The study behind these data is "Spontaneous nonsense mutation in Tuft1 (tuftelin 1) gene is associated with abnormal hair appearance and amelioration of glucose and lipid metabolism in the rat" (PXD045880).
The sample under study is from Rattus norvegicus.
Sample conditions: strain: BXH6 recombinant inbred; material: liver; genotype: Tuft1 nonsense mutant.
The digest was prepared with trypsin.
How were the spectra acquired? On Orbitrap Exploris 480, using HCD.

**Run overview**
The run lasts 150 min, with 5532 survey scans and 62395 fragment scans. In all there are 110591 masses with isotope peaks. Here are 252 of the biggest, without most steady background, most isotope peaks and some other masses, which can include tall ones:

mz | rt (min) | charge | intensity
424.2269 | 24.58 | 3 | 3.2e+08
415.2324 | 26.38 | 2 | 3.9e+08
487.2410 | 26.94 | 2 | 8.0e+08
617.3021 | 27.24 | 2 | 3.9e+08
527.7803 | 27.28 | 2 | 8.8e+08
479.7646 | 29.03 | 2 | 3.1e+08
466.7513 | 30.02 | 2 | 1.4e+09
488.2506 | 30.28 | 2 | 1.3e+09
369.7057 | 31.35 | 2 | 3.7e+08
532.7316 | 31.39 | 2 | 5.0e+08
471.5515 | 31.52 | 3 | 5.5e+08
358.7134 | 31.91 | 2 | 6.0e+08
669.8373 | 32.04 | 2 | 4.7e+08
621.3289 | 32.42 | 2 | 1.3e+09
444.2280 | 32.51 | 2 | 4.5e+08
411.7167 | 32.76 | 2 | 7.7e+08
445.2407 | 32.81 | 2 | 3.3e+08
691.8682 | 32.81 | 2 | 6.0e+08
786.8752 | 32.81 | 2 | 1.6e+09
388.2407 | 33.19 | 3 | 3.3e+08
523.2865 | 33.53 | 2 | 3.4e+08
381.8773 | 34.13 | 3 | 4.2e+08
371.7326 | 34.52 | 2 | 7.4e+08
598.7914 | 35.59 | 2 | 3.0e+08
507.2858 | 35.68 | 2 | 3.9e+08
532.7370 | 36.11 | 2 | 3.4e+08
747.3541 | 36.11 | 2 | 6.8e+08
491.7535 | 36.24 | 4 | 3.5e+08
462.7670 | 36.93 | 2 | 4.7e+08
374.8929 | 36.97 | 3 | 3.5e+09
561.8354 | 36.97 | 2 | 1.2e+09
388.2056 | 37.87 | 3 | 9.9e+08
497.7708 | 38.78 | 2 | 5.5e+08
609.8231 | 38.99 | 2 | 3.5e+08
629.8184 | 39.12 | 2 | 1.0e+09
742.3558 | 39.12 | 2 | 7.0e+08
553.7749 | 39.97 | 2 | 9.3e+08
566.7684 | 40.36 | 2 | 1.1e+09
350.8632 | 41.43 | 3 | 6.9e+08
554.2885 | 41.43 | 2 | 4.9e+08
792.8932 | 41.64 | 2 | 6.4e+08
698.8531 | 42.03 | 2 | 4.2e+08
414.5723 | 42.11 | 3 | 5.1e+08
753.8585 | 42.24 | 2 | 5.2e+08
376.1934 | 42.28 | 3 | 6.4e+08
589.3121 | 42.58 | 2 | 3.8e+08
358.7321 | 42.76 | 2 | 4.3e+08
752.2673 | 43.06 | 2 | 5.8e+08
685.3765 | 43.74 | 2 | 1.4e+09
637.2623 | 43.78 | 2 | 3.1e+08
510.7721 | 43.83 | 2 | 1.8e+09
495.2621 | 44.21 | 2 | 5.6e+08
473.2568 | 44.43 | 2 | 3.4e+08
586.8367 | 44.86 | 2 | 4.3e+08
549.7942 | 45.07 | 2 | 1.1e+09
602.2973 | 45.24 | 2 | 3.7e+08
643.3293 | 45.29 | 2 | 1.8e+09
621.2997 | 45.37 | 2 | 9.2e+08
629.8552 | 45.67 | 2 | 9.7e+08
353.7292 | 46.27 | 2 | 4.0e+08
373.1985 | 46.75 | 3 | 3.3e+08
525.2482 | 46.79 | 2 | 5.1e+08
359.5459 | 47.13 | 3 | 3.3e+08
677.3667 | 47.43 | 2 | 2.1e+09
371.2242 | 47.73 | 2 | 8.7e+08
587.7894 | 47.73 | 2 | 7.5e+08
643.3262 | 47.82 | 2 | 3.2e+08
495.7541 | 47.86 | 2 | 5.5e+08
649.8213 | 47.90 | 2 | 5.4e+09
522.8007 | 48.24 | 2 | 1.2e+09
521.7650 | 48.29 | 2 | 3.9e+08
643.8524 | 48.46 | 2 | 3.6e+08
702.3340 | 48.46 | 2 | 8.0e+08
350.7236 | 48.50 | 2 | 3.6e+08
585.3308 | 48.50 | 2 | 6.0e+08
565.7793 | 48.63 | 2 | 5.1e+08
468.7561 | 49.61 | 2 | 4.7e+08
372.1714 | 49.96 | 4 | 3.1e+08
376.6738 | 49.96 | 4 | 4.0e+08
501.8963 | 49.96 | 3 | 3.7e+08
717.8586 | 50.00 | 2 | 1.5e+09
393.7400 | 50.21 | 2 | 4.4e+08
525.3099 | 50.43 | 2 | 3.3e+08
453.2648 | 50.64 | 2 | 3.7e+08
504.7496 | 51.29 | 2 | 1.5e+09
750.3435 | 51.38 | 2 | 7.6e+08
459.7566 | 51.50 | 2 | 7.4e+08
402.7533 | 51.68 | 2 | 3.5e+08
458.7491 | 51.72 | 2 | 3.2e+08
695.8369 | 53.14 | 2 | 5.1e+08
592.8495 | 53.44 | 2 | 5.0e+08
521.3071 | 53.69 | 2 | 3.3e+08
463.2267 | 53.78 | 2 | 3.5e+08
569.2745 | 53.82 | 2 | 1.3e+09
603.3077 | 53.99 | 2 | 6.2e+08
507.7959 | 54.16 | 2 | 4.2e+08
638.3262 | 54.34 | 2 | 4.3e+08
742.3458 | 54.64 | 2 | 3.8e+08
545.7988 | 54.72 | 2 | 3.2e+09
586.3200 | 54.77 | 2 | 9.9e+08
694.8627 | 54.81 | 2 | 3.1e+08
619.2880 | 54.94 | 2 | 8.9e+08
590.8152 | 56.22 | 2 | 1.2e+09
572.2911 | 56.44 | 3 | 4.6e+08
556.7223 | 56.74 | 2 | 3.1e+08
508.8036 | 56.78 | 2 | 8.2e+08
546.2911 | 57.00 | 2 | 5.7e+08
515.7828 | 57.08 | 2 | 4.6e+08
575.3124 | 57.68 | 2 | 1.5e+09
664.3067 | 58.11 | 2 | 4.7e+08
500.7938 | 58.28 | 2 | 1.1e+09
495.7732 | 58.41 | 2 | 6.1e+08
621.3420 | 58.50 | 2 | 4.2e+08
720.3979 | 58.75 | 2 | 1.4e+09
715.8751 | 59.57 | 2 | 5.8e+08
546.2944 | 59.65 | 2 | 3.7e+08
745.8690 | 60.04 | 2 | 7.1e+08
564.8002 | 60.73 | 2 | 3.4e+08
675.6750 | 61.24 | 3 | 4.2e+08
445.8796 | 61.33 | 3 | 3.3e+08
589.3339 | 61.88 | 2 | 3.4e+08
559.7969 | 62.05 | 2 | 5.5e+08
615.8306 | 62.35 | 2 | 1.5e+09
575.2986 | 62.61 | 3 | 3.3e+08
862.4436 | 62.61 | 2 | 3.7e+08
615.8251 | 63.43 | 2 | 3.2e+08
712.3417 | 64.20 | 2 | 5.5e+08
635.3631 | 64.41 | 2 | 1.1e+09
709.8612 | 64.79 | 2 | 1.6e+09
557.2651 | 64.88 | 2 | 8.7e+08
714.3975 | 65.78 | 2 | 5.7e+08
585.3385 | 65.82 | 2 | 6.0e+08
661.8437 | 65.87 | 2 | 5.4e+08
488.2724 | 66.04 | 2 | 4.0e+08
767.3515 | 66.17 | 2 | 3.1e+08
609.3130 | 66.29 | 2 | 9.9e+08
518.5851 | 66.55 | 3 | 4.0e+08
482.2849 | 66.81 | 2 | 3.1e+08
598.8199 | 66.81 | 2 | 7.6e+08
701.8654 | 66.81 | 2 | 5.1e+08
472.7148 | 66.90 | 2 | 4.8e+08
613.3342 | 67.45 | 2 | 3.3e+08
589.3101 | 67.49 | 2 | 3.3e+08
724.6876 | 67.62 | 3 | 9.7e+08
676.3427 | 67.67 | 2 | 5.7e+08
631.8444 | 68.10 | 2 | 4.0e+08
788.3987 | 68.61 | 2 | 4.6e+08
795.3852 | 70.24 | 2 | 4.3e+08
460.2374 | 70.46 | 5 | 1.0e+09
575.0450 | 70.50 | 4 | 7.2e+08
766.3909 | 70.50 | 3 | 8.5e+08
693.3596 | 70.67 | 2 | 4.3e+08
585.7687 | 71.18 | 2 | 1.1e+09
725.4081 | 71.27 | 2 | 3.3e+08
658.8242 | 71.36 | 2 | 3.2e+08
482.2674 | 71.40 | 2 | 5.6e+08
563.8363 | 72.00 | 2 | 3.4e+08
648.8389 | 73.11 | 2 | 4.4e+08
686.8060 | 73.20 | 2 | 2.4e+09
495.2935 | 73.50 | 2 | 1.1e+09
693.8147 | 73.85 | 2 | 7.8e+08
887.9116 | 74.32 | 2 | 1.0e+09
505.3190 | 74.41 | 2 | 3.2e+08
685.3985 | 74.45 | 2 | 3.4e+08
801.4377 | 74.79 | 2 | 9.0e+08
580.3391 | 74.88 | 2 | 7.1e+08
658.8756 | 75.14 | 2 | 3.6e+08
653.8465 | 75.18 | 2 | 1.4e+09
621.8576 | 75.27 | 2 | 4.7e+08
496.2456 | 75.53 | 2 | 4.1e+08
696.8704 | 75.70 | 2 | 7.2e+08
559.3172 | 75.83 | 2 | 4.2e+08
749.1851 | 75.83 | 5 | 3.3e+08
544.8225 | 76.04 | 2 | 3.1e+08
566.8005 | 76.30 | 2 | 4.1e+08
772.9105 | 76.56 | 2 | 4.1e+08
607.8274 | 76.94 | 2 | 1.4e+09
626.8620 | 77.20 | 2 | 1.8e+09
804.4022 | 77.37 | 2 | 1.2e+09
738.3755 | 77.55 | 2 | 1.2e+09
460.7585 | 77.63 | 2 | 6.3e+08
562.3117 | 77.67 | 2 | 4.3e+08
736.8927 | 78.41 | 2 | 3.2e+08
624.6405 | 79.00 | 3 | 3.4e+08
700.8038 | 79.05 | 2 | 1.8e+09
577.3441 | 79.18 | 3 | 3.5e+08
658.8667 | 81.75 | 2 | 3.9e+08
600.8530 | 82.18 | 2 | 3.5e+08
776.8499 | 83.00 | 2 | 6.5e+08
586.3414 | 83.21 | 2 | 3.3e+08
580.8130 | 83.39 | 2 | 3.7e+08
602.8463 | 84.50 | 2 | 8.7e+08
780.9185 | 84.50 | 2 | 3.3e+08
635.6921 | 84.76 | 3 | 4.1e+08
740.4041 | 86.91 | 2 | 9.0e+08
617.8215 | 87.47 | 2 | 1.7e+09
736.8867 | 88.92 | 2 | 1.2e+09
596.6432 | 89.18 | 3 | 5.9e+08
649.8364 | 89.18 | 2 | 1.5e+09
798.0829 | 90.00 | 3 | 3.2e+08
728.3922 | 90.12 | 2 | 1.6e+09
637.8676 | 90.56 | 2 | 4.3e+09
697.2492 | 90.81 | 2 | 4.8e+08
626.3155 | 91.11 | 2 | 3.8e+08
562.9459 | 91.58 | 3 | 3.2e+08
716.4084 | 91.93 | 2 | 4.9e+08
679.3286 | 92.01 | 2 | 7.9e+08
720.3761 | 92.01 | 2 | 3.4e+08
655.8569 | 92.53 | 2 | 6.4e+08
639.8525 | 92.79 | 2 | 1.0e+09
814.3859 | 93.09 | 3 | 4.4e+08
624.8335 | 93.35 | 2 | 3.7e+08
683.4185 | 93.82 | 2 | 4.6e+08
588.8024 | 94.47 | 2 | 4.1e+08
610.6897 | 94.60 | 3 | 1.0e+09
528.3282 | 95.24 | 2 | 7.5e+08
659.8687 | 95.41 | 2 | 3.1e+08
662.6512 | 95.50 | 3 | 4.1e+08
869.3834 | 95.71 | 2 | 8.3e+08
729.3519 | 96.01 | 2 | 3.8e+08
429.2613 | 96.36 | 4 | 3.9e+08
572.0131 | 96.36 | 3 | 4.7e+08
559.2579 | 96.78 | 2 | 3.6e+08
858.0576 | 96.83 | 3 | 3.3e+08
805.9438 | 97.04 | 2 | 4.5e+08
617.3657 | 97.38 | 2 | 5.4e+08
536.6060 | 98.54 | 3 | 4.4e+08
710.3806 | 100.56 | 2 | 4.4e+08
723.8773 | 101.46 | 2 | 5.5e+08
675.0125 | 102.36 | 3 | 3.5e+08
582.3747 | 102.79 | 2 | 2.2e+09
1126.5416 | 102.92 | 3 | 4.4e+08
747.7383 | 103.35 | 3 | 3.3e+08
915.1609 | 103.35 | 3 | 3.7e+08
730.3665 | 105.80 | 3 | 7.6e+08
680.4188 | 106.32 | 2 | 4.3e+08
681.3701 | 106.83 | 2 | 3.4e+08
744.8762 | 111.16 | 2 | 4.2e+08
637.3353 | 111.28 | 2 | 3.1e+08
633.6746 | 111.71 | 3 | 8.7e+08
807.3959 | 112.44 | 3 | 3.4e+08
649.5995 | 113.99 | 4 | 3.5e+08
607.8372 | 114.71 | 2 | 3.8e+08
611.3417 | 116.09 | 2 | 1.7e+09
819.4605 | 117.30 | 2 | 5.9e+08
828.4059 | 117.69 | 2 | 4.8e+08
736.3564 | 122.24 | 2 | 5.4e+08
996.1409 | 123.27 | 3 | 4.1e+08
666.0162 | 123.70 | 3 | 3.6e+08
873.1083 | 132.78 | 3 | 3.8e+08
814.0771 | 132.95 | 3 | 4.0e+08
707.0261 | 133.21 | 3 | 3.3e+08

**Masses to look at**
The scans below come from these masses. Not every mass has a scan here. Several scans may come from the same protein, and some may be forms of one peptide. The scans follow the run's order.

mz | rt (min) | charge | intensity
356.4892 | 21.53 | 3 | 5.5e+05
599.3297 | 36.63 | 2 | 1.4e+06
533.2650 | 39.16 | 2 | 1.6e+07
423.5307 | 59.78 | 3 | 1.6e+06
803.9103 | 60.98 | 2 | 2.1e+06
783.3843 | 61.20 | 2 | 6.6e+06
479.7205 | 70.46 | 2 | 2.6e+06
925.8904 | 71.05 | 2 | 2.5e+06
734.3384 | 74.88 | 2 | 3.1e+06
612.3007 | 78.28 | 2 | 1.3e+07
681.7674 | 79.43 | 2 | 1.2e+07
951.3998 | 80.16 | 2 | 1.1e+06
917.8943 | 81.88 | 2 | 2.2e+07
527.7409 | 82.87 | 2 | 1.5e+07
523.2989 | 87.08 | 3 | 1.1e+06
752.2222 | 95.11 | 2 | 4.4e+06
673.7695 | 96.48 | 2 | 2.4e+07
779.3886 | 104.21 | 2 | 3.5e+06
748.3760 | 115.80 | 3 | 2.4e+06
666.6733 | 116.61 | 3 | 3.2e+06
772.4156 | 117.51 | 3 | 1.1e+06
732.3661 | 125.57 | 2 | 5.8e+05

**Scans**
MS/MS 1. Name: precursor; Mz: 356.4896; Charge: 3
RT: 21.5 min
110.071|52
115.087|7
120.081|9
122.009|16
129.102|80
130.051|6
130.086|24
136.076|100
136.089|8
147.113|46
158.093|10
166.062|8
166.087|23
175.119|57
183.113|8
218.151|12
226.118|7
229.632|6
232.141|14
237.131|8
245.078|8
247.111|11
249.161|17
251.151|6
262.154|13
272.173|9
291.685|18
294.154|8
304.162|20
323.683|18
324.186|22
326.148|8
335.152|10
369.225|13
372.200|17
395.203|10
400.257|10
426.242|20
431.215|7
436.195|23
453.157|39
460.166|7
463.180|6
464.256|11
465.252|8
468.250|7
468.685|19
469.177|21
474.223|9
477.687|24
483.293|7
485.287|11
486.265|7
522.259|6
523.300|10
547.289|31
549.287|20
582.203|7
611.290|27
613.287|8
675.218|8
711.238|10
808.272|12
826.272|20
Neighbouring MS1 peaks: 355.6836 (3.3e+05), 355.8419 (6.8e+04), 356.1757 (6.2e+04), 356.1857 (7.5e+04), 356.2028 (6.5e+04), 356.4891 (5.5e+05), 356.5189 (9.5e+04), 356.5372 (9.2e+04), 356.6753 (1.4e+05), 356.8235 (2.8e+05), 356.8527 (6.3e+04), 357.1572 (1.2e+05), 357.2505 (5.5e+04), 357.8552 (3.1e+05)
Top candidate: LKDEEC[Methylthio]ER, 0.99
Source protein: Guanine nucleotide exchange factor for Rab-3A (Rab3il1, Q99NH3) (or a close relative)
Fragment annotation: y1 175.12, y2 304.16, y3 453.16, y4 582.20, y5 711.24, y6 826.27, y7++ 477.69, y1-NH3 158.09, y7-H2O++ 468.69, y7-NH3++ 469.18, b4-H2O 468.25

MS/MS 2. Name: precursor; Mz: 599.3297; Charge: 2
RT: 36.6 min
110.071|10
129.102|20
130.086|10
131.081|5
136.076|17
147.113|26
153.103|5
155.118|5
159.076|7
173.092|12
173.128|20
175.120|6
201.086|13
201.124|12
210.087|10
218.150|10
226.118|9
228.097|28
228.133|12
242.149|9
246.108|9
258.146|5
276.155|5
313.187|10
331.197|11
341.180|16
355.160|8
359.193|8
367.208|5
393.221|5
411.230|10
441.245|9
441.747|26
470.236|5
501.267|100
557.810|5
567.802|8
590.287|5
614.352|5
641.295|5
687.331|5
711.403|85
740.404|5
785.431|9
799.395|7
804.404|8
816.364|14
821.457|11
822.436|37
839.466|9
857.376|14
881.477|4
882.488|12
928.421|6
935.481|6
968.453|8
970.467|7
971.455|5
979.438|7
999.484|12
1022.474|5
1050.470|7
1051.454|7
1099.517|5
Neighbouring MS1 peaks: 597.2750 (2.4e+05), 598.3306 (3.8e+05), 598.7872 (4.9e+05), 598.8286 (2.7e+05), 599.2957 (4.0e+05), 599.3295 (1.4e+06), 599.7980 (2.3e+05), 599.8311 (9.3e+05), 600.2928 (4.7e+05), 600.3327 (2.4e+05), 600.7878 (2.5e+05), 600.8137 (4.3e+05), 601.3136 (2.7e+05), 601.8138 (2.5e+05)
Top candidate: ASSIQPIPQEK, 0.99
Source protein: Molybdenum cofactor sulfurase (Mocos, A0ABK0L8U6)
Fragment annotation: y1 147.11, y2 276.16, y4 501.27, y5 614.35, y6 711.40, y7 839.47, b2 159.08, b3 246.11, b4 359.19, y1-H2O 129.10, y1-NH3 130.09, y2-H2O 258.15, y7-H2O 821.46, y7-NH3 822.44, y7-H2O++ 411.23, b3-H2O 228.10, b4-H2O 341.18, a2 131.08, a4 331.20, internal SI-CO 173.13, internal SI 201.12, internal QP 226.12, internal IQ 242.15, internal PQE 355.16

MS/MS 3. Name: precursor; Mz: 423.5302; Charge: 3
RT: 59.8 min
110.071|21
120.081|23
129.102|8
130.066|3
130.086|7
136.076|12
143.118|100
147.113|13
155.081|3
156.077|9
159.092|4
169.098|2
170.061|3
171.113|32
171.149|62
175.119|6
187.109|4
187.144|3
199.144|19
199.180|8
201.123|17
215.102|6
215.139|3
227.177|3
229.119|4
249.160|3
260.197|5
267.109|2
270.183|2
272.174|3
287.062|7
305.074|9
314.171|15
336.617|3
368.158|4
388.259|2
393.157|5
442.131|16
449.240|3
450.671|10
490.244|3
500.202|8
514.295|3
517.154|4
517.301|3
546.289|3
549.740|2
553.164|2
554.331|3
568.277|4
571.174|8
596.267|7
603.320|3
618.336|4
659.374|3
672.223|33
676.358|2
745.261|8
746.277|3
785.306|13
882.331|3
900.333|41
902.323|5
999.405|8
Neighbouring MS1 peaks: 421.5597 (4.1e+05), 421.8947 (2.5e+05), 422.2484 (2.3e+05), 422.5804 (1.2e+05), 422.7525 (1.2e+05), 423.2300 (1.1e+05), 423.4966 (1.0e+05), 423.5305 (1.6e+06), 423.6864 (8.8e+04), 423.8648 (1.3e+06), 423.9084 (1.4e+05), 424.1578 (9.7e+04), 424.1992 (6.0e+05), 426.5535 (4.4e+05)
Top candidate: AVVVDITEHC[Methylthio]H, 0.99
Source protein: High affinity copper uptake protein 1 (Slc31a1, Q9JK41)
Fragment annotation: y1 156.08, y2 305.07, y3 442.13, y4 571.17, y5 672.22, y5++ 336.62, y6 785.31, y6++ 393.16, y7 900.33, y7++ 450.67, y8 999.41, y8++ 500.20, y9++ 549.74, b2 171.11, b3 270.18, y2-H2O 287.06, y4-H2O 553.16, y7-H2O 882.33, a2 143.12, internal VV-CO 171.15, internal VD-CO 187.11, internal IT-CO 187.14, internal VV 199.14, internal DI-CO 201.12, internal VD 215.10, internal IT 215.14, internal DI 229.12, internal EH 267.11, internal VVD 314.17, internal TEH 368.16, internal TEHC[Methylthio] 517.15, imm. H 110.07

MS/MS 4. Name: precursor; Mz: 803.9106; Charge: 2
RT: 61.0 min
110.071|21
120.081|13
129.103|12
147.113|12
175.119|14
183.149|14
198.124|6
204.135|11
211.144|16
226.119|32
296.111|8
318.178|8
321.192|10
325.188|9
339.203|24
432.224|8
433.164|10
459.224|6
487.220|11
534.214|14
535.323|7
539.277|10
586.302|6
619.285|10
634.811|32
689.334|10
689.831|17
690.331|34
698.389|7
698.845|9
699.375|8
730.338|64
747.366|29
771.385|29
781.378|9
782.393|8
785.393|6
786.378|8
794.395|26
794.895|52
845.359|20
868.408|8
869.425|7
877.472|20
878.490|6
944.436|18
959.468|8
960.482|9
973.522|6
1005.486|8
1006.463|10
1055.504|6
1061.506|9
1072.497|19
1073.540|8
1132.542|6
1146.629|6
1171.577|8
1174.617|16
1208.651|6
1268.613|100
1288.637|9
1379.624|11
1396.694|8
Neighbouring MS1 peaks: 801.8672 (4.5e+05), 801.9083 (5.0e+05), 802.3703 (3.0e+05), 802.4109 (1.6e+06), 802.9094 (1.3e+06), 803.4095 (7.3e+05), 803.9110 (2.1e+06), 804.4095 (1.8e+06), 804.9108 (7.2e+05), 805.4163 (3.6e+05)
Top candidate: LPQPVQVDPVTHC[Methylthio]K, 0.99
Source protein: Integrin beta-1 (Itgb1, P49134)
Fragment annotation: y1 147.11, y2 296.11, y3 433.16, y4 534.21, y6 730.34, y7 845.36, y8 944.44, y9 1072.50, y10 1171.58, y11 1268.61, y11++ 634.81, y12 1396.69, y12++ 698.85, y13++ 747.37, b2 211.14, b3 339.20, b5 535.32, b8 877.47, y1-H2O 129.10, y12-NH3 1379.62, y12-H2O++ 689.83, y12-NH3++ 690.33, b3-H2O 321.19, a2 183.15, precursor-H2O++ 794.90, internal PQ-CO 198.12, internal PQ 226.12, internal QPV 325.19, imm. H 110.07

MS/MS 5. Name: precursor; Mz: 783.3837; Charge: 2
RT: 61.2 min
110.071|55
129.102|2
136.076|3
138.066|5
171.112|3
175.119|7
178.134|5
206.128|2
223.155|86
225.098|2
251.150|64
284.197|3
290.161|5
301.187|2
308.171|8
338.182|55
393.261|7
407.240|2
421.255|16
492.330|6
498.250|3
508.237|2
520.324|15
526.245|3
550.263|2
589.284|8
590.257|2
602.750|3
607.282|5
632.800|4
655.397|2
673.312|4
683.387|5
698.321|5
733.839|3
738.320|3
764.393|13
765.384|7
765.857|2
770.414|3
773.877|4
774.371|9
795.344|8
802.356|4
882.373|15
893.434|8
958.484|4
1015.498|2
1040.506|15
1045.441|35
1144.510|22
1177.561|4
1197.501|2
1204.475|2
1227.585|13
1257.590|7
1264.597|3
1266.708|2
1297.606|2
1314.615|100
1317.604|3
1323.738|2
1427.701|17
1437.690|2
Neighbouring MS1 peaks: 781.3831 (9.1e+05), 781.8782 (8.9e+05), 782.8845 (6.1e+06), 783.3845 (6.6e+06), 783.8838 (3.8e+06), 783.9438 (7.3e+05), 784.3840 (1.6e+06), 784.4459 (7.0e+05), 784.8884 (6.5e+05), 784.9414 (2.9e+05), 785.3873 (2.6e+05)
Top candidate: VAMSHFEPSEYIR, 0.90
Source protein: Aconitate hydratase, mitochondrial (Aco2, Q9ER34)
Fragment annotation: y1 175.12, y6 764.39, y7 893.43, y8 1040.51, y9 1177.56, y9++ 589.28, y10 1264.60, y10++ 632.80, y11++ 698.32, y12++ 733.84, b2 171.11, b5 526.25, b6 673.31, b7 802.36, b5-H2O 508.24, a5 498.25, precursor-H2O++ 774.37, imm. H 110.07, imm. Y 136.08
Probably co-isolated: HIGLVYSGMGPDYR (2+), giving b2 251.15, b3 308.17, y2 338.18, b4 421.26, b5 520.32, y4 550.26, y5 607.28, b6 683.39, y6 738.32, b7 770.41, y7 795.34, y8 882.37, b9 958.48, b10 1015.50, y9 1045.44, y10 1144.51, b12 1227.59, y11 1257.59, y12 1314.62, y13 1427.70

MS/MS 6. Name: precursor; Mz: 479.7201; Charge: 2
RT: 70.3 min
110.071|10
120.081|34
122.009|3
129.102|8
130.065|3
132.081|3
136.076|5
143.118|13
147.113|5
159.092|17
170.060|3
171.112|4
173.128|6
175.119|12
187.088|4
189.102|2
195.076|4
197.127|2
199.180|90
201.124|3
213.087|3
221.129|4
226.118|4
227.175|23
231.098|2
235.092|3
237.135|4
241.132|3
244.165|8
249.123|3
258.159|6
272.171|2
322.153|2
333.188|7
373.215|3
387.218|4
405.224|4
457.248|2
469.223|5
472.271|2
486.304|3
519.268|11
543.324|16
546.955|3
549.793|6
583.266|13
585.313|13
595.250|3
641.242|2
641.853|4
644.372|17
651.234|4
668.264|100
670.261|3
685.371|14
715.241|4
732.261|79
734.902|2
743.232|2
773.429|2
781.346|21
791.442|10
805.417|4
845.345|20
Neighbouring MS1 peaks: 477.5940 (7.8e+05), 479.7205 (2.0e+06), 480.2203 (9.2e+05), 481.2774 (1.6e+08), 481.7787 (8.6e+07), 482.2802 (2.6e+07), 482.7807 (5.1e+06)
Top candidate: LLC[Methylthio]NFM[Oxidation]R, 0.99
Source protein: Proteasome subunit alpha type-1 (Psma1, P18420)
Fragment annotation: y1 175.12, y2 322.15, y3 469.22, y4 583.27, y5 732.26, y6 845.35, b2 227.18, y3-CH4SO 405.22, y4-CH4SO 519.27, y5-CH4SO 668.26, y5-NH3 715.24, y6-CH4SO 781.35, a2 199.18, imm. F 120.08

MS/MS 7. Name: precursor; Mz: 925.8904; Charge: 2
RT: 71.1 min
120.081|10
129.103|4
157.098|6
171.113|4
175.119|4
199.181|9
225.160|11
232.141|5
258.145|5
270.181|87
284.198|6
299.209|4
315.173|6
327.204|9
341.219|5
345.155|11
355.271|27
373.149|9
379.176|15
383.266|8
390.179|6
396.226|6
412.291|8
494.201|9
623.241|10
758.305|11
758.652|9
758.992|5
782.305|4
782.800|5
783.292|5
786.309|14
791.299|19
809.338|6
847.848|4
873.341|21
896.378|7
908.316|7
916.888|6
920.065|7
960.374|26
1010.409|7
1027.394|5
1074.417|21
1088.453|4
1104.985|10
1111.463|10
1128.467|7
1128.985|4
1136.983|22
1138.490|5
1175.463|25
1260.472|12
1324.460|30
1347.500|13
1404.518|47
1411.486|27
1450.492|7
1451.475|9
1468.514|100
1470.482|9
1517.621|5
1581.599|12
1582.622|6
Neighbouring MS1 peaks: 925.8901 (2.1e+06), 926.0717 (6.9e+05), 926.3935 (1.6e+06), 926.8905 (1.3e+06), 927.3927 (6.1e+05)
Top candidate: VGLIGSC[Methylthio]TNSSYEDM[Oxidation]GR, 0.99
Source protein: Aconitate hydratase, mitochondrial (Aco2, Q9ER34)
Fragment annotation: y1 175.12, y2 232.14, y3 379.18, y4 494.20, y5 623.24, y6 786.31, y7 873.34, y8 960.37, y9 1074.42, y10 1175.46, y11 1324.46, y12 1411.49, y13 1468.51, y14 1581.60, y14++ 791.30, y15++ 847.85, b2 157.10, b3 270.18, b4 383.27, y7-CH4SO 809.34, y8-CH4SO 896.38, y10-CH4SO 1111.46, y12-CH4SO 1347.50, y13-CH4SO 1404.52, y13-H2O 1450.49, y13-NH3 1451.48, y14-H2O++ 782.31, a2 129.10, a4 355.27, precursor-H2O++ 916.89, internal GL 171.11, internal IGS 258.15, internal GLI 284.20, internal GLIG 341.22, y14-H2O++ M+1 782.80

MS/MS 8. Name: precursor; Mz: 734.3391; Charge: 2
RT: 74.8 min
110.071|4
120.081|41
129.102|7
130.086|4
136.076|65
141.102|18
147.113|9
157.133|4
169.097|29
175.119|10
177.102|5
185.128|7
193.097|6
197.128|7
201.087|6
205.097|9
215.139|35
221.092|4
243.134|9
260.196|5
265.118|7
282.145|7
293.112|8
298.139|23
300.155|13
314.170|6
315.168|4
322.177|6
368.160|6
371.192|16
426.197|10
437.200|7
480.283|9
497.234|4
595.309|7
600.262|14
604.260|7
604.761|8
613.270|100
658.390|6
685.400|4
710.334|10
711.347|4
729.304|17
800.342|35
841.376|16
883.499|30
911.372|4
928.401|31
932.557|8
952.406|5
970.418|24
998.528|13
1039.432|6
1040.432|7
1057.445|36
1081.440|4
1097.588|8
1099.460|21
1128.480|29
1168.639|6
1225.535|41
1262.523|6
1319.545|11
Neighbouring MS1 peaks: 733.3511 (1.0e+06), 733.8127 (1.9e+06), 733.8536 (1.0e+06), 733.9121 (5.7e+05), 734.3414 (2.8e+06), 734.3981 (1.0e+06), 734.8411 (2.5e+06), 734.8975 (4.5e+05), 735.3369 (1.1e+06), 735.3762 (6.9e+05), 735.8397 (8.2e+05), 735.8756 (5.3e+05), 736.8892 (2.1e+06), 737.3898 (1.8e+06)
Top candidate: ELPAEQAEYC[Methylthio]IR, 0.99
Source protein: Actinin alpha 3, isoform CRA_a (Actn3, F7FM00)
Fragment annotation: y1 175.12, y3 437.20, y4 600.26, y5 729.30, y6 800.34, y7 928.40, y8 1057.45, y9 1128.48, y10 1225.54, y10++ 613.27, b2 243.13, y7-NH3 911.37, y8-H2O 1039.43, y10-H2O++ 604.26, y10-NH3++ 604.76, b3-H2O 322.18, a2 215.14, internal PA-CO 141.10, internal PA 169.10, internal AE 201.09, internal EY-CO 265.12, internal EY 293.11, internal PAE 298.14, internal PAEQ 426.20, internal PAEQA 497.23, imm. Y 136.08, y8-H2O M+1 1040.43

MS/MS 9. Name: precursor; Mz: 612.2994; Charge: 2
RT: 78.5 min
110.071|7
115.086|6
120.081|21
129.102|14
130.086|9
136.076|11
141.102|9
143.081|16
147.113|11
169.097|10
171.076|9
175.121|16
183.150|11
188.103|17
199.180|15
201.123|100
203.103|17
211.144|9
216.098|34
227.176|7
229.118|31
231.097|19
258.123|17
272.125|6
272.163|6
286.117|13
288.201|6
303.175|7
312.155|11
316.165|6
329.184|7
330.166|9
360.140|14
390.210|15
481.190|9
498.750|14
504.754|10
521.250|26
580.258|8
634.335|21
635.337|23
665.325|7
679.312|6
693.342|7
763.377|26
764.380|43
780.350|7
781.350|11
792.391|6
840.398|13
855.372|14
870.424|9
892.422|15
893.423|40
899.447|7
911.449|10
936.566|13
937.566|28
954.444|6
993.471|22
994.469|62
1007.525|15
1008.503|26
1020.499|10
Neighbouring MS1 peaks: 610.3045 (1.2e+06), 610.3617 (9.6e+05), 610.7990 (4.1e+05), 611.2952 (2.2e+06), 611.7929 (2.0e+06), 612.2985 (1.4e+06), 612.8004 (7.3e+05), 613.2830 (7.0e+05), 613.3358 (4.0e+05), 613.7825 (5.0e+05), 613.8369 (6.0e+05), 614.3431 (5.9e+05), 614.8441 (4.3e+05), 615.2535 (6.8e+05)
Top candidate: NTPAFLVAC[Methylthio]NK, 0.99
Source protein: Signal recognition particle receptor subunit beta (Q7TP24)
Fragment annotation: y1 147.11, y4 481.19, y5 580.26, y6 693.34, y8 911.45, y9 1008.50, y9++ 504.75, b2 216.10, y1-H2O 129.10, y1-NH3 130.09, a2 188.10, imm. F 120.08
Probably co-isolated: DITEEIMSGAR (2+), giving b2 229.12, y3 303.18, b3 330.17, y4 390.21, y5 521.25, y6 634.34, y7 763.38, y8 892.42, y9 993.47

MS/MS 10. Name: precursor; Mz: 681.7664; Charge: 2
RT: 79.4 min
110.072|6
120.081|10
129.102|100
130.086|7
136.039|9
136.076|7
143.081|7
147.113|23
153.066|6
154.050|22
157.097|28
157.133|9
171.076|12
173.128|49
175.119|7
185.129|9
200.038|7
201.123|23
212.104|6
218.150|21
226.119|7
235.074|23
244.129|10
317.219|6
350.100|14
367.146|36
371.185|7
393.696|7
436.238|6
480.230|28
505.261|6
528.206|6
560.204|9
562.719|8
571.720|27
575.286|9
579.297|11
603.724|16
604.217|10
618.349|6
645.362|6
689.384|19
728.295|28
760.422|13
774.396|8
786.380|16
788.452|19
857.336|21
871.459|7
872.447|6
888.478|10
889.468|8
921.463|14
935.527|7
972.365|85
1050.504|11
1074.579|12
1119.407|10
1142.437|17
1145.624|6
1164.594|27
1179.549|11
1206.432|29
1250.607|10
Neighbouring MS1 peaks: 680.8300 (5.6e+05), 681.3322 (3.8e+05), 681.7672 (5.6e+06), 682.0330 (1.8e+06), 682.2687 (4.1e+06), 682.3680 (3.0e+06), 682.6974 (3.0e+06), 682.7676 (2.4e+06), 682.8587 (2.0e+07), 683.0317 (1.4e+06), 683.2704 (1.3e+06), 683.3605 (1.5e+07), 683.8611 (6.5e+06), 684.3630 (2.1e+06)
Top candidate: GVSM[Oxidation]DEC[Methylthio]VLC[Methylthio]AK, 0.99
Source protein: Formimidoyltransferase-cyclodeaminase (Ftcd, O88618)
Fragment annotation: y1 147.11, y2 218.15, y3 367.15, y4 480.23, y5 579.30, y6 728.30, y7 857.34, y8 972.37, y9 1119.41, y9++ 560.20, y10 1206.43, y10++ 603.72, b2 157.10, b3 244.13, y1-NH3 130.09, y2-NH3 201.12, y9-CH4SO++ 528.21, y10-CH4SO 1142.44, y10-CH4SO++ 571.72, b3-H2O 226.12, a2 129.10, internal SM[Oxidation] 235.07, internal SM[Oxidation]D 350.10
Probably co-isolated: TVLM[Oxidation]NPNIASVQTNEVGLK (3+), giving y3 317.22, b5 575.29, y7 760.42, b7 786.38, y8 888.48, y10 1074.58

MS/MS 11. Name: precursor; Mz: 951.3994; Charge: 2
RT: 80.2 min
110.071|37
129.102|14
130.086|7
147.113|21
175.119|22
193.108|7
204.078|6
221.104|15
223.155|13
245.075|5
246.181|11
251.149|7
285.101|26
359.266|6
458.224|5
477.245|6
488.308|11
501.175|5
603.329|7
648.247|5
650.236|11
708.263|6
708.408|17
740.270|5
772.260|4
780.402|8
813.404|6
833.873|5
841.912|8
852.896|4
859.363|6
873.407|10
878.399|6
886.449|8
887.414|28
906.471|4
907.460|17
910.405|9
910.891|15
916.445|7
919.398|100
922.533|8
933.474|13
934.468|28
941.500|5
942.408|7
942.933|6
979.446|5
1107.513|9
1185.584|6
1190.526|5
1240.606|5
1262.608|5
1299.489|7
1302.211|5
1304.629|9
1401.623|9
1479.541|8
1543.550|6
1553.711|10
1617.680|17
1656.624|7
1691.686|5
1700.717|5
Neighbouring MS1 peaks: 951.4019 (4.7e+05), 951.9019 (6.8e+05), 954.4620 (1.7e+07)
Top candidate: HM[Oxidation]SEFM[Oxidation]QC[Methylthio]NLDELVK, 0.99
Source protein: Proteasome subunit alpha type-1 (Psma1, P18420)
Fragment annotation: y1 147.11, y2 246.18, y3 359.27, y4 488.31, y5 603.33, y8 979.45, y9 1107.51, y11 1401.62, y13 1617.68, b2 285.10, b4 501.18, b5 648.25, b10++ 650.24, b12 1543.55, b12++ 772.26, b13 1656.62, y1-H2O 129.10, y1-NH3 130.09, b2-CH4SO 221.10, b12-CH4SO 1479.54, b14-CH4SO 1691.69, precursor-CH4SO++ 919.40, precursor-H2O++ 942.41, imm. H 110.07

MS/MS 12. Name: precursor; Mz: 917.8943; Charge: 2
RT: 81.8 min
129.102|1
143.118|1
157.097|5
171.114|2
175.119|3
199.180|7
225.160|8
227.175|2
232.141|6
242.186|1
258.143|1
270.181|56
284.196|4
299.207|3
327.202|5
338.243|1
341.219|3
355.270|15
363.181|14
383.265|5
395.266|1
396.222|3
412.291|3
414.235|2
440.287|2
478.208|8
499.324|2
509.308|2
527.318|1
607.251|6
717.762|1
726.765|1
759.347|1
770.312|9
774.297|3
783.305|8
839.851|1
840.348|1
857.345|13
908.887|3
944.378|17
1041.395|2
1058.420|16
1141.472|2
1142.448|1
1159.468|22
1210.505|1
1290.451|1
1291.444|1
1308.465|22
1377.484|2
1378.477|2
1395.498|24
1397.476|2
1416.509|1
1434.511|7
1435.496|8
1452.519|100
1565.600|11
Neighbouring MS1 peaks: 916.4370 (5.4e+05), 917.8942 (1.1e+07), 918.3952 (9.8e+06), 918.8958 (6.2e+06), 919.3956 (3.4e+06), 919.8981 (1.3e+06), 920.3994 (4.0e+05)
Relative to scan 7, this peptide measures about 15.99 Da lighter. The peaks in common include scan 7's b2, b3, b4, y1 and y2. Moved by the same mass: scan 7's y3 to 363.18, y4 to 478.21, y5 to 607.25, y6 to 770.31, y7 to 857.35.
Top candidate: VGLIGSC[Methylthio]TNSSYEDMGR, 0.99
Source protein: Aconitate hydratase, mitochondrial (Aco2, Q9ER34)
Fragment annotation: y1 175.12, y2 232.14, y3 363.18, y4 478.21, y5 607.25, y6 770.31, y7 857.35, y8 944.38, y9 1058.42, y10 1159.47, y11 1308.47, y12 1395.50, y13 1452.52, y13++ 726.77, y14 1565.60, y14++ 783.31, y15++ 839.85, b2 157.10, b3 270.18, b4 383.27, b5 440.29, b6 527.32, y9-NH3 1041.40, y10-NH3 1142.45, y11-H2O 1290.45, y11-NH3 1291.44, y12-H2O 1377.48, y12-NH3 1378.48, y13-H2O 1434.51, y13-NH3 1435.50, y13-H2O++ 717.76, y14-H2O++ 774.30, b6-H2O 509.31, b8-H2O 759.35, a2 129.10, a3 242.19, a4 355.27, a5 412.29, a6 499.32, precursor-H2O++ 908.89, internal GL-CO 143.12, internal GL 171.11, internal LI-CO 199.18, internal LI 227.18, internal IGS 258.14, internal GLI 284.20, internal GLIG 341.22, y15++ M+1 840.35

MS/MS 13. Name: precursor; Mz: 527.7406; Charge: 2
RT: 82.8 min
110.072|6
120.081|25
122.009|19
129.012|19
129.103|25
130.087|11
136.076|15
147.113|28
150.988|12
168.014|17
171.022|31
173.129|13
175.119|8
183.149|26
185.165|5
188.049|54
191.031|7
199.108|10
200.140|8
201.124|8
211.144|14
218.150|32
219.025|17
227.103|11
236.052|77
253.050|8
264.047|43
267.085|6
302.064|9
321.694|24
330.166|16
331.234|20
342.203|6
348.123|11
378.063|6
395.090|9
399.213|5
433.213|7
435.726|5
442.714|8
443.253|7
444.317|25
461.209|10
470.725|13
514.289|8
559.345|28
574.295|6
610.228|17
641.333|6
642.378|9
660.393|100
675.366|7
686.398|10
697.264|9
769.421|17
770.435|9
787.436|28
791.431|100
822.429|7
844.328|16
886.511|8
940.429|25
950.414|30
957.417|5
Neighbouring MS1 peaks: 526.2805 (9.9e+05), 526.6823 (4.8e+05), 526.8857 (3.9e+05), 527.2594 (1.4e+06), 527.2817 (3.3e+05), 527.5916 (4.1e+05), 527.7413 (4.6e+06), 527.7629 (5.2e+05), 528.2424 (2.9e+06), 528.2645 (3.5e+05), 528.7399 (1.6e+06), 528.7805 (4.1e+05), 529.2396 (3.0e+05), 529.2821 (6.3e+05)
Top candidate: NC[Methylthio]MTDLLAK, 0.99
Source protein: Receptor expression-enhancing protein 5 (Reep5, B2RZ37)
Fragment annotation: y1 147.11, y2 218.15, y3 331.23, y4 444.32, y5 559.35, y6 660.39, y7 791.43, y8 940.43, b2 264.05, b3 395.09, y1-H2O 129.10, y1-NH3 130.09, y2-H2O 200.14, y2-NH3 201.12, y6-H2O 642.38, y6-H2O++ 321.69, b3-NH3 378.06, a2 236.05, internal TDL 330.17, internal DLL 342.20, internal MTD 348.12, internal TDLL 443.25, internal MTDL 461.21

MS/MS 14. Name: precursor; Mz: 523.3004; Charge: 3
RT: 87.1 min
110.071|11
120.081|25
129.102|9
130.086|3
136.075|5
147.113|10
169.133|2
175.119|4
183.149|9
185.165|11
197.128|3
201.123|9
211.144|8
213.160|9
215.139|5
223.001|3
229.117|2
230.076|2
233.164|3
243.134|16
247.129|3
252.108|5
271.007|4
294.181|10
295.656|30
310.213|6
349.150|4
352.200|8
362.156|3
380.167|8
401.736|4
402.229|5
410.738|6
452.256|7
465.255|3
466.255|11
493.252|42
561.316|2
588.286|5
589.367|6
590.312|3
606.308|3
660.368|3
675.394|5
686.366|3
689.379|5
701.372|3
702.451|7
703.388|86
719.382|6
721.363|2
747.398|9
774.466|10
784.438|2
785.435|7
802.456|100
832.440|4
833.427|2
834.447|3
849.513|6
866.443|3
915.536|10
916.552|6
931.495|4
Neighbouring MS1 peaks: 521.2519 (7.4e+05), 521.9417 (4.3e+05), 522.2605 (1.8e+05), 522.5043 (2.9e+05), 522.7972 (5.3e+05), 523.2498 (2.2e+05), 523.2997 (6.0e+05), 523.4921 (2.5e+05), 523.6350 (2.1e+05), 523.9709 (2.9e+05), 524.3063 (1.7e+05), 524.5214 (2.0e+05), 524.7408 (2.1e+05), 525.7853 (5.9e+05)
Top candidate: HPVQGSLFIESLIK, 0.90
Source protein: Caspase 1 (Casp1, A0ABK0LW55)
Fragment annotation: y1 147.11, y5 589.37, y6 702.45, y7 849.51, b6 606.31, b7 719.38, b8 866.44, y1-H2O 129.10, y1-NH3 130.09, b6-H2O 588.29, b7-H2O 701.37, imm. H 110.07, imm. F 120.08

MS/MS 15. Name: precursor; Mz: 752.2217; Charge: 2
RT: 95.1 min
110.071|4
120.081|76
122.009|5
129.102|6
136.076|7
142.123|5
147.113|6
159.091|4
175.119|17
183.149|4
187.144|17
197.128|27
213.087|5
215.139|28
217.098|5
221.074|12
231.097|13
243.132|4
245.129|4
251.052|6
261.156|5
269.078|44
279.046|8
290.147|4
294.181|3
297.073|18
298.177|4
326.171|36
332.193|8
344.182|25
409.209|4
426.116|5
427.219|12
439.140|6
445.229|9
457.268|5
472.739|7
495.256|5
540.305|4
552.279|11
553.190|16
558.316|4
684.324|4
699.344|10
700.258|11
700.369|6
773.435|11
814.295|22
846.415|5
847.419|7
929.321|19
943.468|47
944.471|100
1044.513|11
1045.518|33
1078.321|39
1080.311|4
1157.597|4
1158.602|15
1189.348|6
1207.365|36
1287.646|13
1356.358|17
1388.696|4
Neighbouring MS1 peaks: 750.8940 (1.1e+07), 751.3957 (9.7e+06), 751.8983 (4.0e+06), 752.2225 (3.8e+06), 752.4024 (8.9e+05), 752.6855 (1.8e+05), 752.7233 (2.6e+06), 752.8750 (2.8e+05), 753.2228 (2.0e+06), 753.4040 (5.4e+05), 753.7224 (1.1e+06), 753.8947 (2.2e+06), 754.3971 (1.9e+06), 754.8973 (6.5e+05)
Top candidate: FC[Methylthio]EC[Methylthio]DNFNC[Methylthio]DR, 0.99
Source protein: Integrin beta-1 (Itgb1, P49134)
Fragment annotation: y1 175.12, y2 290.15, y3 439.14, y4 553.19, y5 700.26, y6 814.30, y7 929.32, y8 1078.32, y9 1207.37, y10 1356.36, b2 297.07, b3 426.12, y9-H2O 1189.35, a2 269.08, imm. F 120.08

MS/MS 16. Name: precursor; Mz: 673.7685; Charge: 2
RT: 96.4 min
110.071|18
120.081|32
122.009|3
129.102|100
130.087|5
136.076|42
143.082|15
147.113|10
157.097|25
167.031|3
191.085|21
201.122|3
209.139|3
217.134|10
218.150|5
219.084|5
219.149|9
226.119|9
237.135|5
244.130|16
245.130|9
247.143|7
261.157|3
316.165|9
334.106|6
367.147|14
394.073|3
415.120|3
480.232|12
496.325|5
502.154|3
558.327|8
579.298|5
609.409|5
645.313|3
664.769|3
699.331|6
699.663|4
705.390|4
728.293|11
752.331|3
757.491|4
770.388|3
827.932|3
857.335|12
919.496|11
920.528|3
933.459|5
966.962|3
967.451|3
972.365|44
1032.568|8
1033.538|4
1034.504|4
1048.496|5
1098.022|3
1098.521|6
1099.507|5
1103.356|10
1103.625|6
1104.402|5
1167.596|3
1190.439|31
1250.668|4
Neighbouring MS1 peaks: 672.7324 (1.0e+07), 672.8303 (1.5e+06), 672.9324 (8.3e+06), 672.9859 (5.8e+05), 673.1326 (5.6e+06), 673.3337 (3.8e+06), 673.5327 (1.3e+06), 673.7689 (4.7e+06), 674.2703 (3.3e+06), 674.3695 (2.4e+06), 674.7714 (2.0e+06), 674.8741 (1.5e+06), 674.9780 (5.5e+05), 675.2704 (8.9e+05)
Compared with scan 10, this peptide measures about 16.00 Da lighter. Shared peaks include that scan's y1, y2, y3, y4, y5, y6, y7 and y8. Moved by the same mass: that scan's y10 to 1190.44.
Top candidate: GVSMDEC[Methylthio]VLC[Methylthio]AK, 0.99
Source protein: Formimidoyltransferase-cyclodeaminase (Ftcd, O88618)
Fragment annotation: y1 147.11, y2 218.15, y3 367.15, y4 480.23, y5 579.30, y6 728.29, y7 857.34, y8 972.37, y10 1190.44, b2 157.10, b3 244.13, y1-NH3 130.09, y2-NH3 201.12, b3-H2O 226.12, a2 129.10, precursor-H2O++ 664.77, internal SMD 334.11, internal DEC[Methylthio] 394.07

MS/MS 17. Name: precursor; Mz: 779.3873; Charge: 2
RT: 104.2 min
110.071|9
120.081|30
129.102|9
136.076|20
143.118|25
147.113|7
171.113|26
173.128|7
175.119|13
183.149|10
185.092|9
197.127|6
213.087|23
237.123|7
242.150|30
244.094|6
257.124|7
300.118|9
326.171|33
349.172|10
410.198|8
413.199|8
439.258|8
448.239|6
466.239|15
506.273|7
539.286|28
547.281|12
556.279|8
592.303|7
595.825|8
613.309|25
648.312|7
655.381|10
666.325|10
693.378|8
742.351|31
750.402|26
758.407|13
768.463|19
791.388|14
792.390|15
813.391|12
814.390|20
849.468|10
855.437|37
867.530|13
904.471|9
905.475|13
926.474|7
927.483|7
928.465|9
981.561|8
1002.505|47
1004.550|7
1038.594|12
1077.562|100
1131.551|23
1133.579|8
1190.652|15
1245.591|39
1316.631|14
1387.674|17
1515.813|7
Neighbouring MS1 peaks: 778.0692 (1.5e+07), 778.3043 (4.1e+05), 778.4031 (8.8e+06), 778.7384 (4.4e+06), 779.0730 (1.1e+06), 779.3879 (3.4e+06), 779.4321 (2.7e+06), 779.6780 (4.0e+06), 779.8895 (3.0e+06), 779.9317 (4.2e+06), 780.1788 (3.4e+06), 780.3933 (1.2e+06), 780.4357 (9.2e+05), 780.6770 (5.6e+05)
Top candidate: GIAANEFLEFGSFR, 0.99
Source protein: 55 kDa erythrocyte membrane protein (Mpp1, Q6F6B2)
Fragment annotation: y1 175.12, y4 466.24, y5 613.31, y6 742.35, y7 855.44, y8 1002.51, y9 1131.55, y10 1245.59, y11 1316.63, y12 1387.67, b2 171.11, b3 242.15, a2 143.12, internal AAN 257.12, imm. F 120.08

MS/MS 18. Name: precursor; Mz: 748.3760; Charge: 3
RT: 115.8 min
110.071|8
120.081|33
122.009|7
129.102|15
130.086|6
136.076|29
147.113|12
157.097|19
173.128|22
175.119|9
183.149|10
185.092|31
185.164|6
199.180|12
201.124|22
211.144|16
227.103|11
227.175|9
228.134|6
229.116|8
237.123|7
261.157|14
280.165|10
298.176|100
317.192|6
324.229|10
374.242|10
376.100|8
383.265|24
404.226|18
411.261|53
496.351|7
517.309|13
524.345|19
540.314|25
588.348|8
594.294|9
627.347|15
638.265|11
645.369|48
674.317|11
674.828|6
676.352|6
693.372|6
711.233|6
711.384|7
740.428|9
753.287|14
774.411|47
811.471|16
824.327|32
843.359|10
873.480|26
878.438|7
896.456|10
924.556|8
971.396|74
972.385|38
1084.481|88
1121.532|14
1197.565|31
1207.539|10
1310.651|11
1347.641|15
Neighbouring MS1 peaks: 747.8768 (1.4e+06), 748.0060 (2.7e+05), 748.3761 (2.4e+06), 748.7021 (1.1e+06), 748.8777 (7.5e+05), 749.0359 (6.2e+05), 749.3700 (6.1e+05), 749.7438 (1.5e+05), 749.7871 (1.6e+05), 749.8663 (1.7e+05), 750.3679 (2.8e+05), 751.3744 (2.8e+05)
Top candidate: TVYTFVGQPEC[Methylthio]VVEGALSAAR, 0.90
Source protein: Formimidoyltransferase-cyclodeaminase (Ftcd, O88618)
Fragment annotation: y1 175.12, y3 317.19, y4 404.23, y5 517.31, y6 588.35, y7 645.37, y8 774.41, y9 873.48, y11 1121.53, y13 1347.64, y13++ 674.32, b2 201.12, b8 896.46, b5-H2O 594.29, b8-H2O 878.44, a2 173.13, internal PEC[Methylthio] 376.10, imm. F 120.08, imm. Y 136.08

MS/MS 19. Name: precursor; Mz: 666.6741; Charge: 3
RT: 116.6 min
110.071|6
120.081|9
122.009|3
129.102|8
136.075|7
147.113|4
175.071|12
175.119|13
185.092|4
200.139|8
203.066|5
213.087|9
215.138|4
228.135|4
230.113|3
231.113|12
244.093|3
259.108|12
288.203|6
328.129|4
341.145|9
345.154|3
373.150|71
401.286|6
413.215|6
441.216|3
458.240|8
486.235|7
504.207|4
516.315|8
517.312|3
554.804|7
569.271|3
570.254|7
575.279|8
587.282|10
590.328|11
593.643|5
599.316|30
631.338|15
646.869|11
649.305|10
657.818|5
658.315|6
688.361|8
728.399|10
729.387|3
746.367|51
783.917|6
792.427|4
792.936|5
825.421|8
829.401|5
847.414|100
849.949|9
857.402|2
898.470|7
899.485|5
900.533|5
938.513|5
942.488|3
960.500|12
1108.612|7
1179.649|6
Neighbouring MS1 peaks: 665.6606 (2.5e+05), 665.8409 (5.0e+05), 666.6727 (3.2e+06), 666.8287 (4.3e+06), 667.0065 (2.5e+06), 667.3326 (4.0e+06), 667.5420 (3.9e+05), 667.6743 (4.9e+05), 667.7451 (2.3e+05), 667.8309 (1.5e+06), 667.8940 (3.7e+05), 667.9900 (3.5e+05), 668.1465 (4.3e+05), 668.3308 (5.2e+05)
Top candidate: DSPDQYLAGLLHLAENNK, 0.99
Source protein: Deoxyribonuclease TATDN1 (Tatdn1, A0A8I6AHP3)
Fragment annotation: y1 147.11, y5 575.28, y6 688.36, y7 825.42, y7++ 413.22, y8 938.51, y10 1108.61, y10++ 554.80, y11 1179.65, y11++ 590.33, y12++ 646.87, y13++ 728.40, y14++ 792.43, y15++ 849.95, y16++ 898.47, y16+++ 599.32, b2 203.07, y1-H2O 129.10, y4-H2O 486.24, y14-NH3++ 783.92, a2 175.07, internal PDQ 341.15, internal PDQY 504.21, imm. H 110.07, imm. Y 136.08, y14++ M+1 792.94

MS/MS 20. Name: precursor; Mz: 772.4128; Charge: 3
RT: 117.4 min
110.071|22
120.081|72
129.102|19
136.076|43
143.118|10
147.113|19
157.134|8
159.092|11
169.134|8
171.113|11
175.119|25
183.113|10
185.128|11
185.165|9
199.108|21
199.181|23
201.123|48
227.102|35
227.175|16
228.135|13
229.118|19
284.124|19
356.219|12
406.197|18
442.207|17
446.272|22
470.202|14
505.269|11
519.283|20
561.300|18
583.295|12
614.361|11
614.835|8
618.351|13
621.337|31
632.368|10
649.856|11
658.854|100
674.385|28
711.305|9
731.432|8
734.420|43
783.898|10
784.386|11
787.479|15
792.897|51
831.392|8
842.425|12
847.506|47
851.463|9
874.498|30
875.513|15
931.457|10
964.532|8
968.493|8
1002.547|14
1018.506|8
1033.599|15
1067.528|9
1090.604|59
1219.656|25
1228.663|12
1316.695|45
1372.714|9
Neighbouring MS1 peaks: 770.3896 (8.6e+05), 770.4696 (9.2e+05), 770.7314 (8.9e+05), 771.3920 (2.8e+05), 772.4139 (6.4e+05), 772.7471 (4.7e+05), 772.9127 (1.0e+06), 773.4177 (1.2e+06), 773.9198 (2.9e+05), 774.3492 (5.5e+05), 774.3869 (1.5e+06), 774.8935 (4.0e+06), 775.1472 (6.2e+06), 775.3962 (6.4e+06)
Top candidate: IIEYLVPDSGPEQSLLDASLR, 0.99
Source protein: Formimidoyltransferase-cyclodeaminase (Ftcd, O88618)
Fragment annotation: y1 175.12, y4 446.27, y5 561.30, y6 674.39, y7 787.48, y8 874.50, y9 1002.55, y11 1228.66, y11++ 614.84, y13 1372.71, y15++ 792.90, y16++ 842.43, b2 227.18, b3 356.22, b4 519.28, b5 632.37, b6 731.43, y15-H2O++ 783.90, y15-NH3++ 784.39, b5-H2O 614.36, a2 199.18, internal GPE 284.12, internal IEY 406.20, internal EYLV 505.27, imm. Y 136.08
Probably co-isolated: EVPEGWLIFVAER (2+), giving b2 229.12, y5 621.34, y6 734.42, y7 847.51, y9 1090.60, y10 1219.66, y11 1316.70

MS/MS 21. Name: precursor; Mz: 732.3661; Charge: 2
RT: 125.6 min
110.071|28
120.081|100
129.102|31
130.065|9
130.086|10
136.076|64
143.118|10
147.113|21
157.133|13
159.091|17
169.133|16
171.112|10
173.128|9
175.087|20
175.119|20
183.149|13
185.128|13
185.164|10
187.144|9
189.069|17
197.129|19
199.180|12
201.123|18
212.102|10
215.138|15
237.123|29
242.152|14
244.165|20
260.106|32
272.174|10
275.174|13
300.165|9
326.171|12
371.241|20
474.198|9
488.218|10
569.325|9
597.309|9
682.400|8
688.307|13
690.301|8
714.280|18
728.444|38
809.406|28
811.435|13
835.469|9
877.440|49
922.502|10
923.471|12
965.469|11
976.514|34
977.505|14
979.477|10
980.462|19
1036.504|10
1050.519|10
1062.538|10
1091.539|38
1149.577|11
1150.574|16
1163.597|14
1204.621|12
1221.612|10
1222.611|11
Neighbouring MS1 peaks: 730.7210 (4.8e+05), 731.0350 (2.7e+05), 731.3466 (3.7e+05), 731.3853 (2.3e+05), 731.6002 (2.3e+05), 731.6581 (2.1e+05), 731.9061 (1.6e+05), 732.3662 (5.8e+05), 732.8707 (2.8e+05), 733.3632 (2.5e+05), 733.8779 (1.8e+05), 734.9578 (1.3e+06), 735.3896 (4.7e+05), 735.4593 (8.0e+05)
Top candidate: MGALDVC[Methylthio]PFIPVR, 0.99
Source protein: Formimidoyltransferase-cyclodeaminase (Ftcd, O88618)
Fragment annotation: y1 175.12, y3 371.24, y6 728.44, y7 877.44, y8 976.51, y9 1091.54, y10 1204.62, b2 189.07, b3 260.11, b5 488.22, internal GAL 242.15, imm. F 120.08

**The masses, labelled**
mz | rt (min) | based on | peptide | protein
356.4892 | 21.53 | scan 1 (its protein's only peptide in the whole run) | LKDEEC[Methylthio]ER | Rab3il1 (or a close relative) (rests on one peptide)
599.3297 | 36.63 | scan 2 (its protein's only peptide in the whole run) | ASSIQPIPQEK | Mocos (rests on one peptide)
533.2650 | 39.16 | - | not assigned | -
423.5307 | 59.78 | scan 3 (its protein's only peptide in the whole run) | AVVVDITEHC[Methylthio]H | Slc31a1 (rests on one peptide)
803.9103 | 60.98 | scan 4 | LPQPVQVDPVTHC[Methylthio]K | Itgb1
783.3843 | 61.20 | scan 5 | VAMSHFEPSEYIR | Aco2
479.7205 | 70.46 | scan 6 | LLC[Methylthio]NFM[Oxidation]R | Psma1
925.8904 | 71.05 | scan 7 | VGLIGSC[Methylthio]TNSSYEDM[Oxidation]GR | Aco2
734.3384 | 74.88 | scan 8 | ELPAEQAEYC[Methylthio]IR | Actn3
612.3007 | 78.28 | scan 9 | NTPAFLVAC[Methylthio]NK | Signal recognition particle receptor subunit beta (Q7TP24)
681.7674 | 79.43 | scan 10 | GVSM[Oxidation]DEC[Methylthio]VLC[Methylthio]AK | Ftcd
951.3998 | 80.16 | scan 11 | HM[Oxidation]SEFM[Oxidation]QC[Methylthio]NLDELVK | Psma1
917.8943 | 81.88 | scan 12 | VGLIGSC[Methylthio]TNSSYEDMGR | Aco2
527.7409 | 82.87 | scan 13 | NC[Methylthio]MTDLLAK | Reep5
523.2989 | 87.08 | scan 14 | HPVQGSLFIESLIK | Casp1
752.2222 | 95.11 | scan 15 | FC[Methylthio]EC[Methylthio]DNFNC[Methylthio]DR | Itgb1
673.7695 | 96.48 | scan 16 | GVSMDEC[Methylthio]VLC[Methylthio]AK | Ftcd
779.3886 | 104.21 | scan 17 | GIAANEFLEFGSFR | Mpp1
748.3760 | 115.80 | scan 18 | TVYTFVGQPEC[Methylthio]VVEGALSAAR | Ftcd
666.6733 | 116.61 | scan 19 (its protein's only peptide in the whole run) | DSPDQYLAGLLHLAENNK | Tatdn1 (rests on one peptide)
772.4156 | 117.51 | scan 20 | IIEYLVPDSGPEQSLLDASLR | Ftcd
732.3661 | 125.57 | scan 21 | MGALDVC[Methylthio]PFIPVR | Ftcd

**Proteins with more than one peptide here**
- Scans 4 and 15: 2 peptides of Integrin beta-1 (Itgb1, P49134). These scans cover residues 553-563 and 680-693 of its 799 residues.
- Scans 5, 7 and 12: 2 peptides of Aconitate hydratase, mitochondrial (Aco2, Q9ER34). These scans cover residues 32-44 and 379-395 of its 780 residues.
- Scans 6 and 11: 2 peptides of Proteasome subunit alpha type-1 (Psma1, P18420). These scans cover residues 83-89 and 175-189 of its 263 residues.
- Scans 10, 16, 18, 20 and 21: 4 peptides of Formimidoyltransferase-cyclodeaminase (Ftcd, O88618). These scans cover residues 47-67, 85-109 and 321-341 of its 541 residues.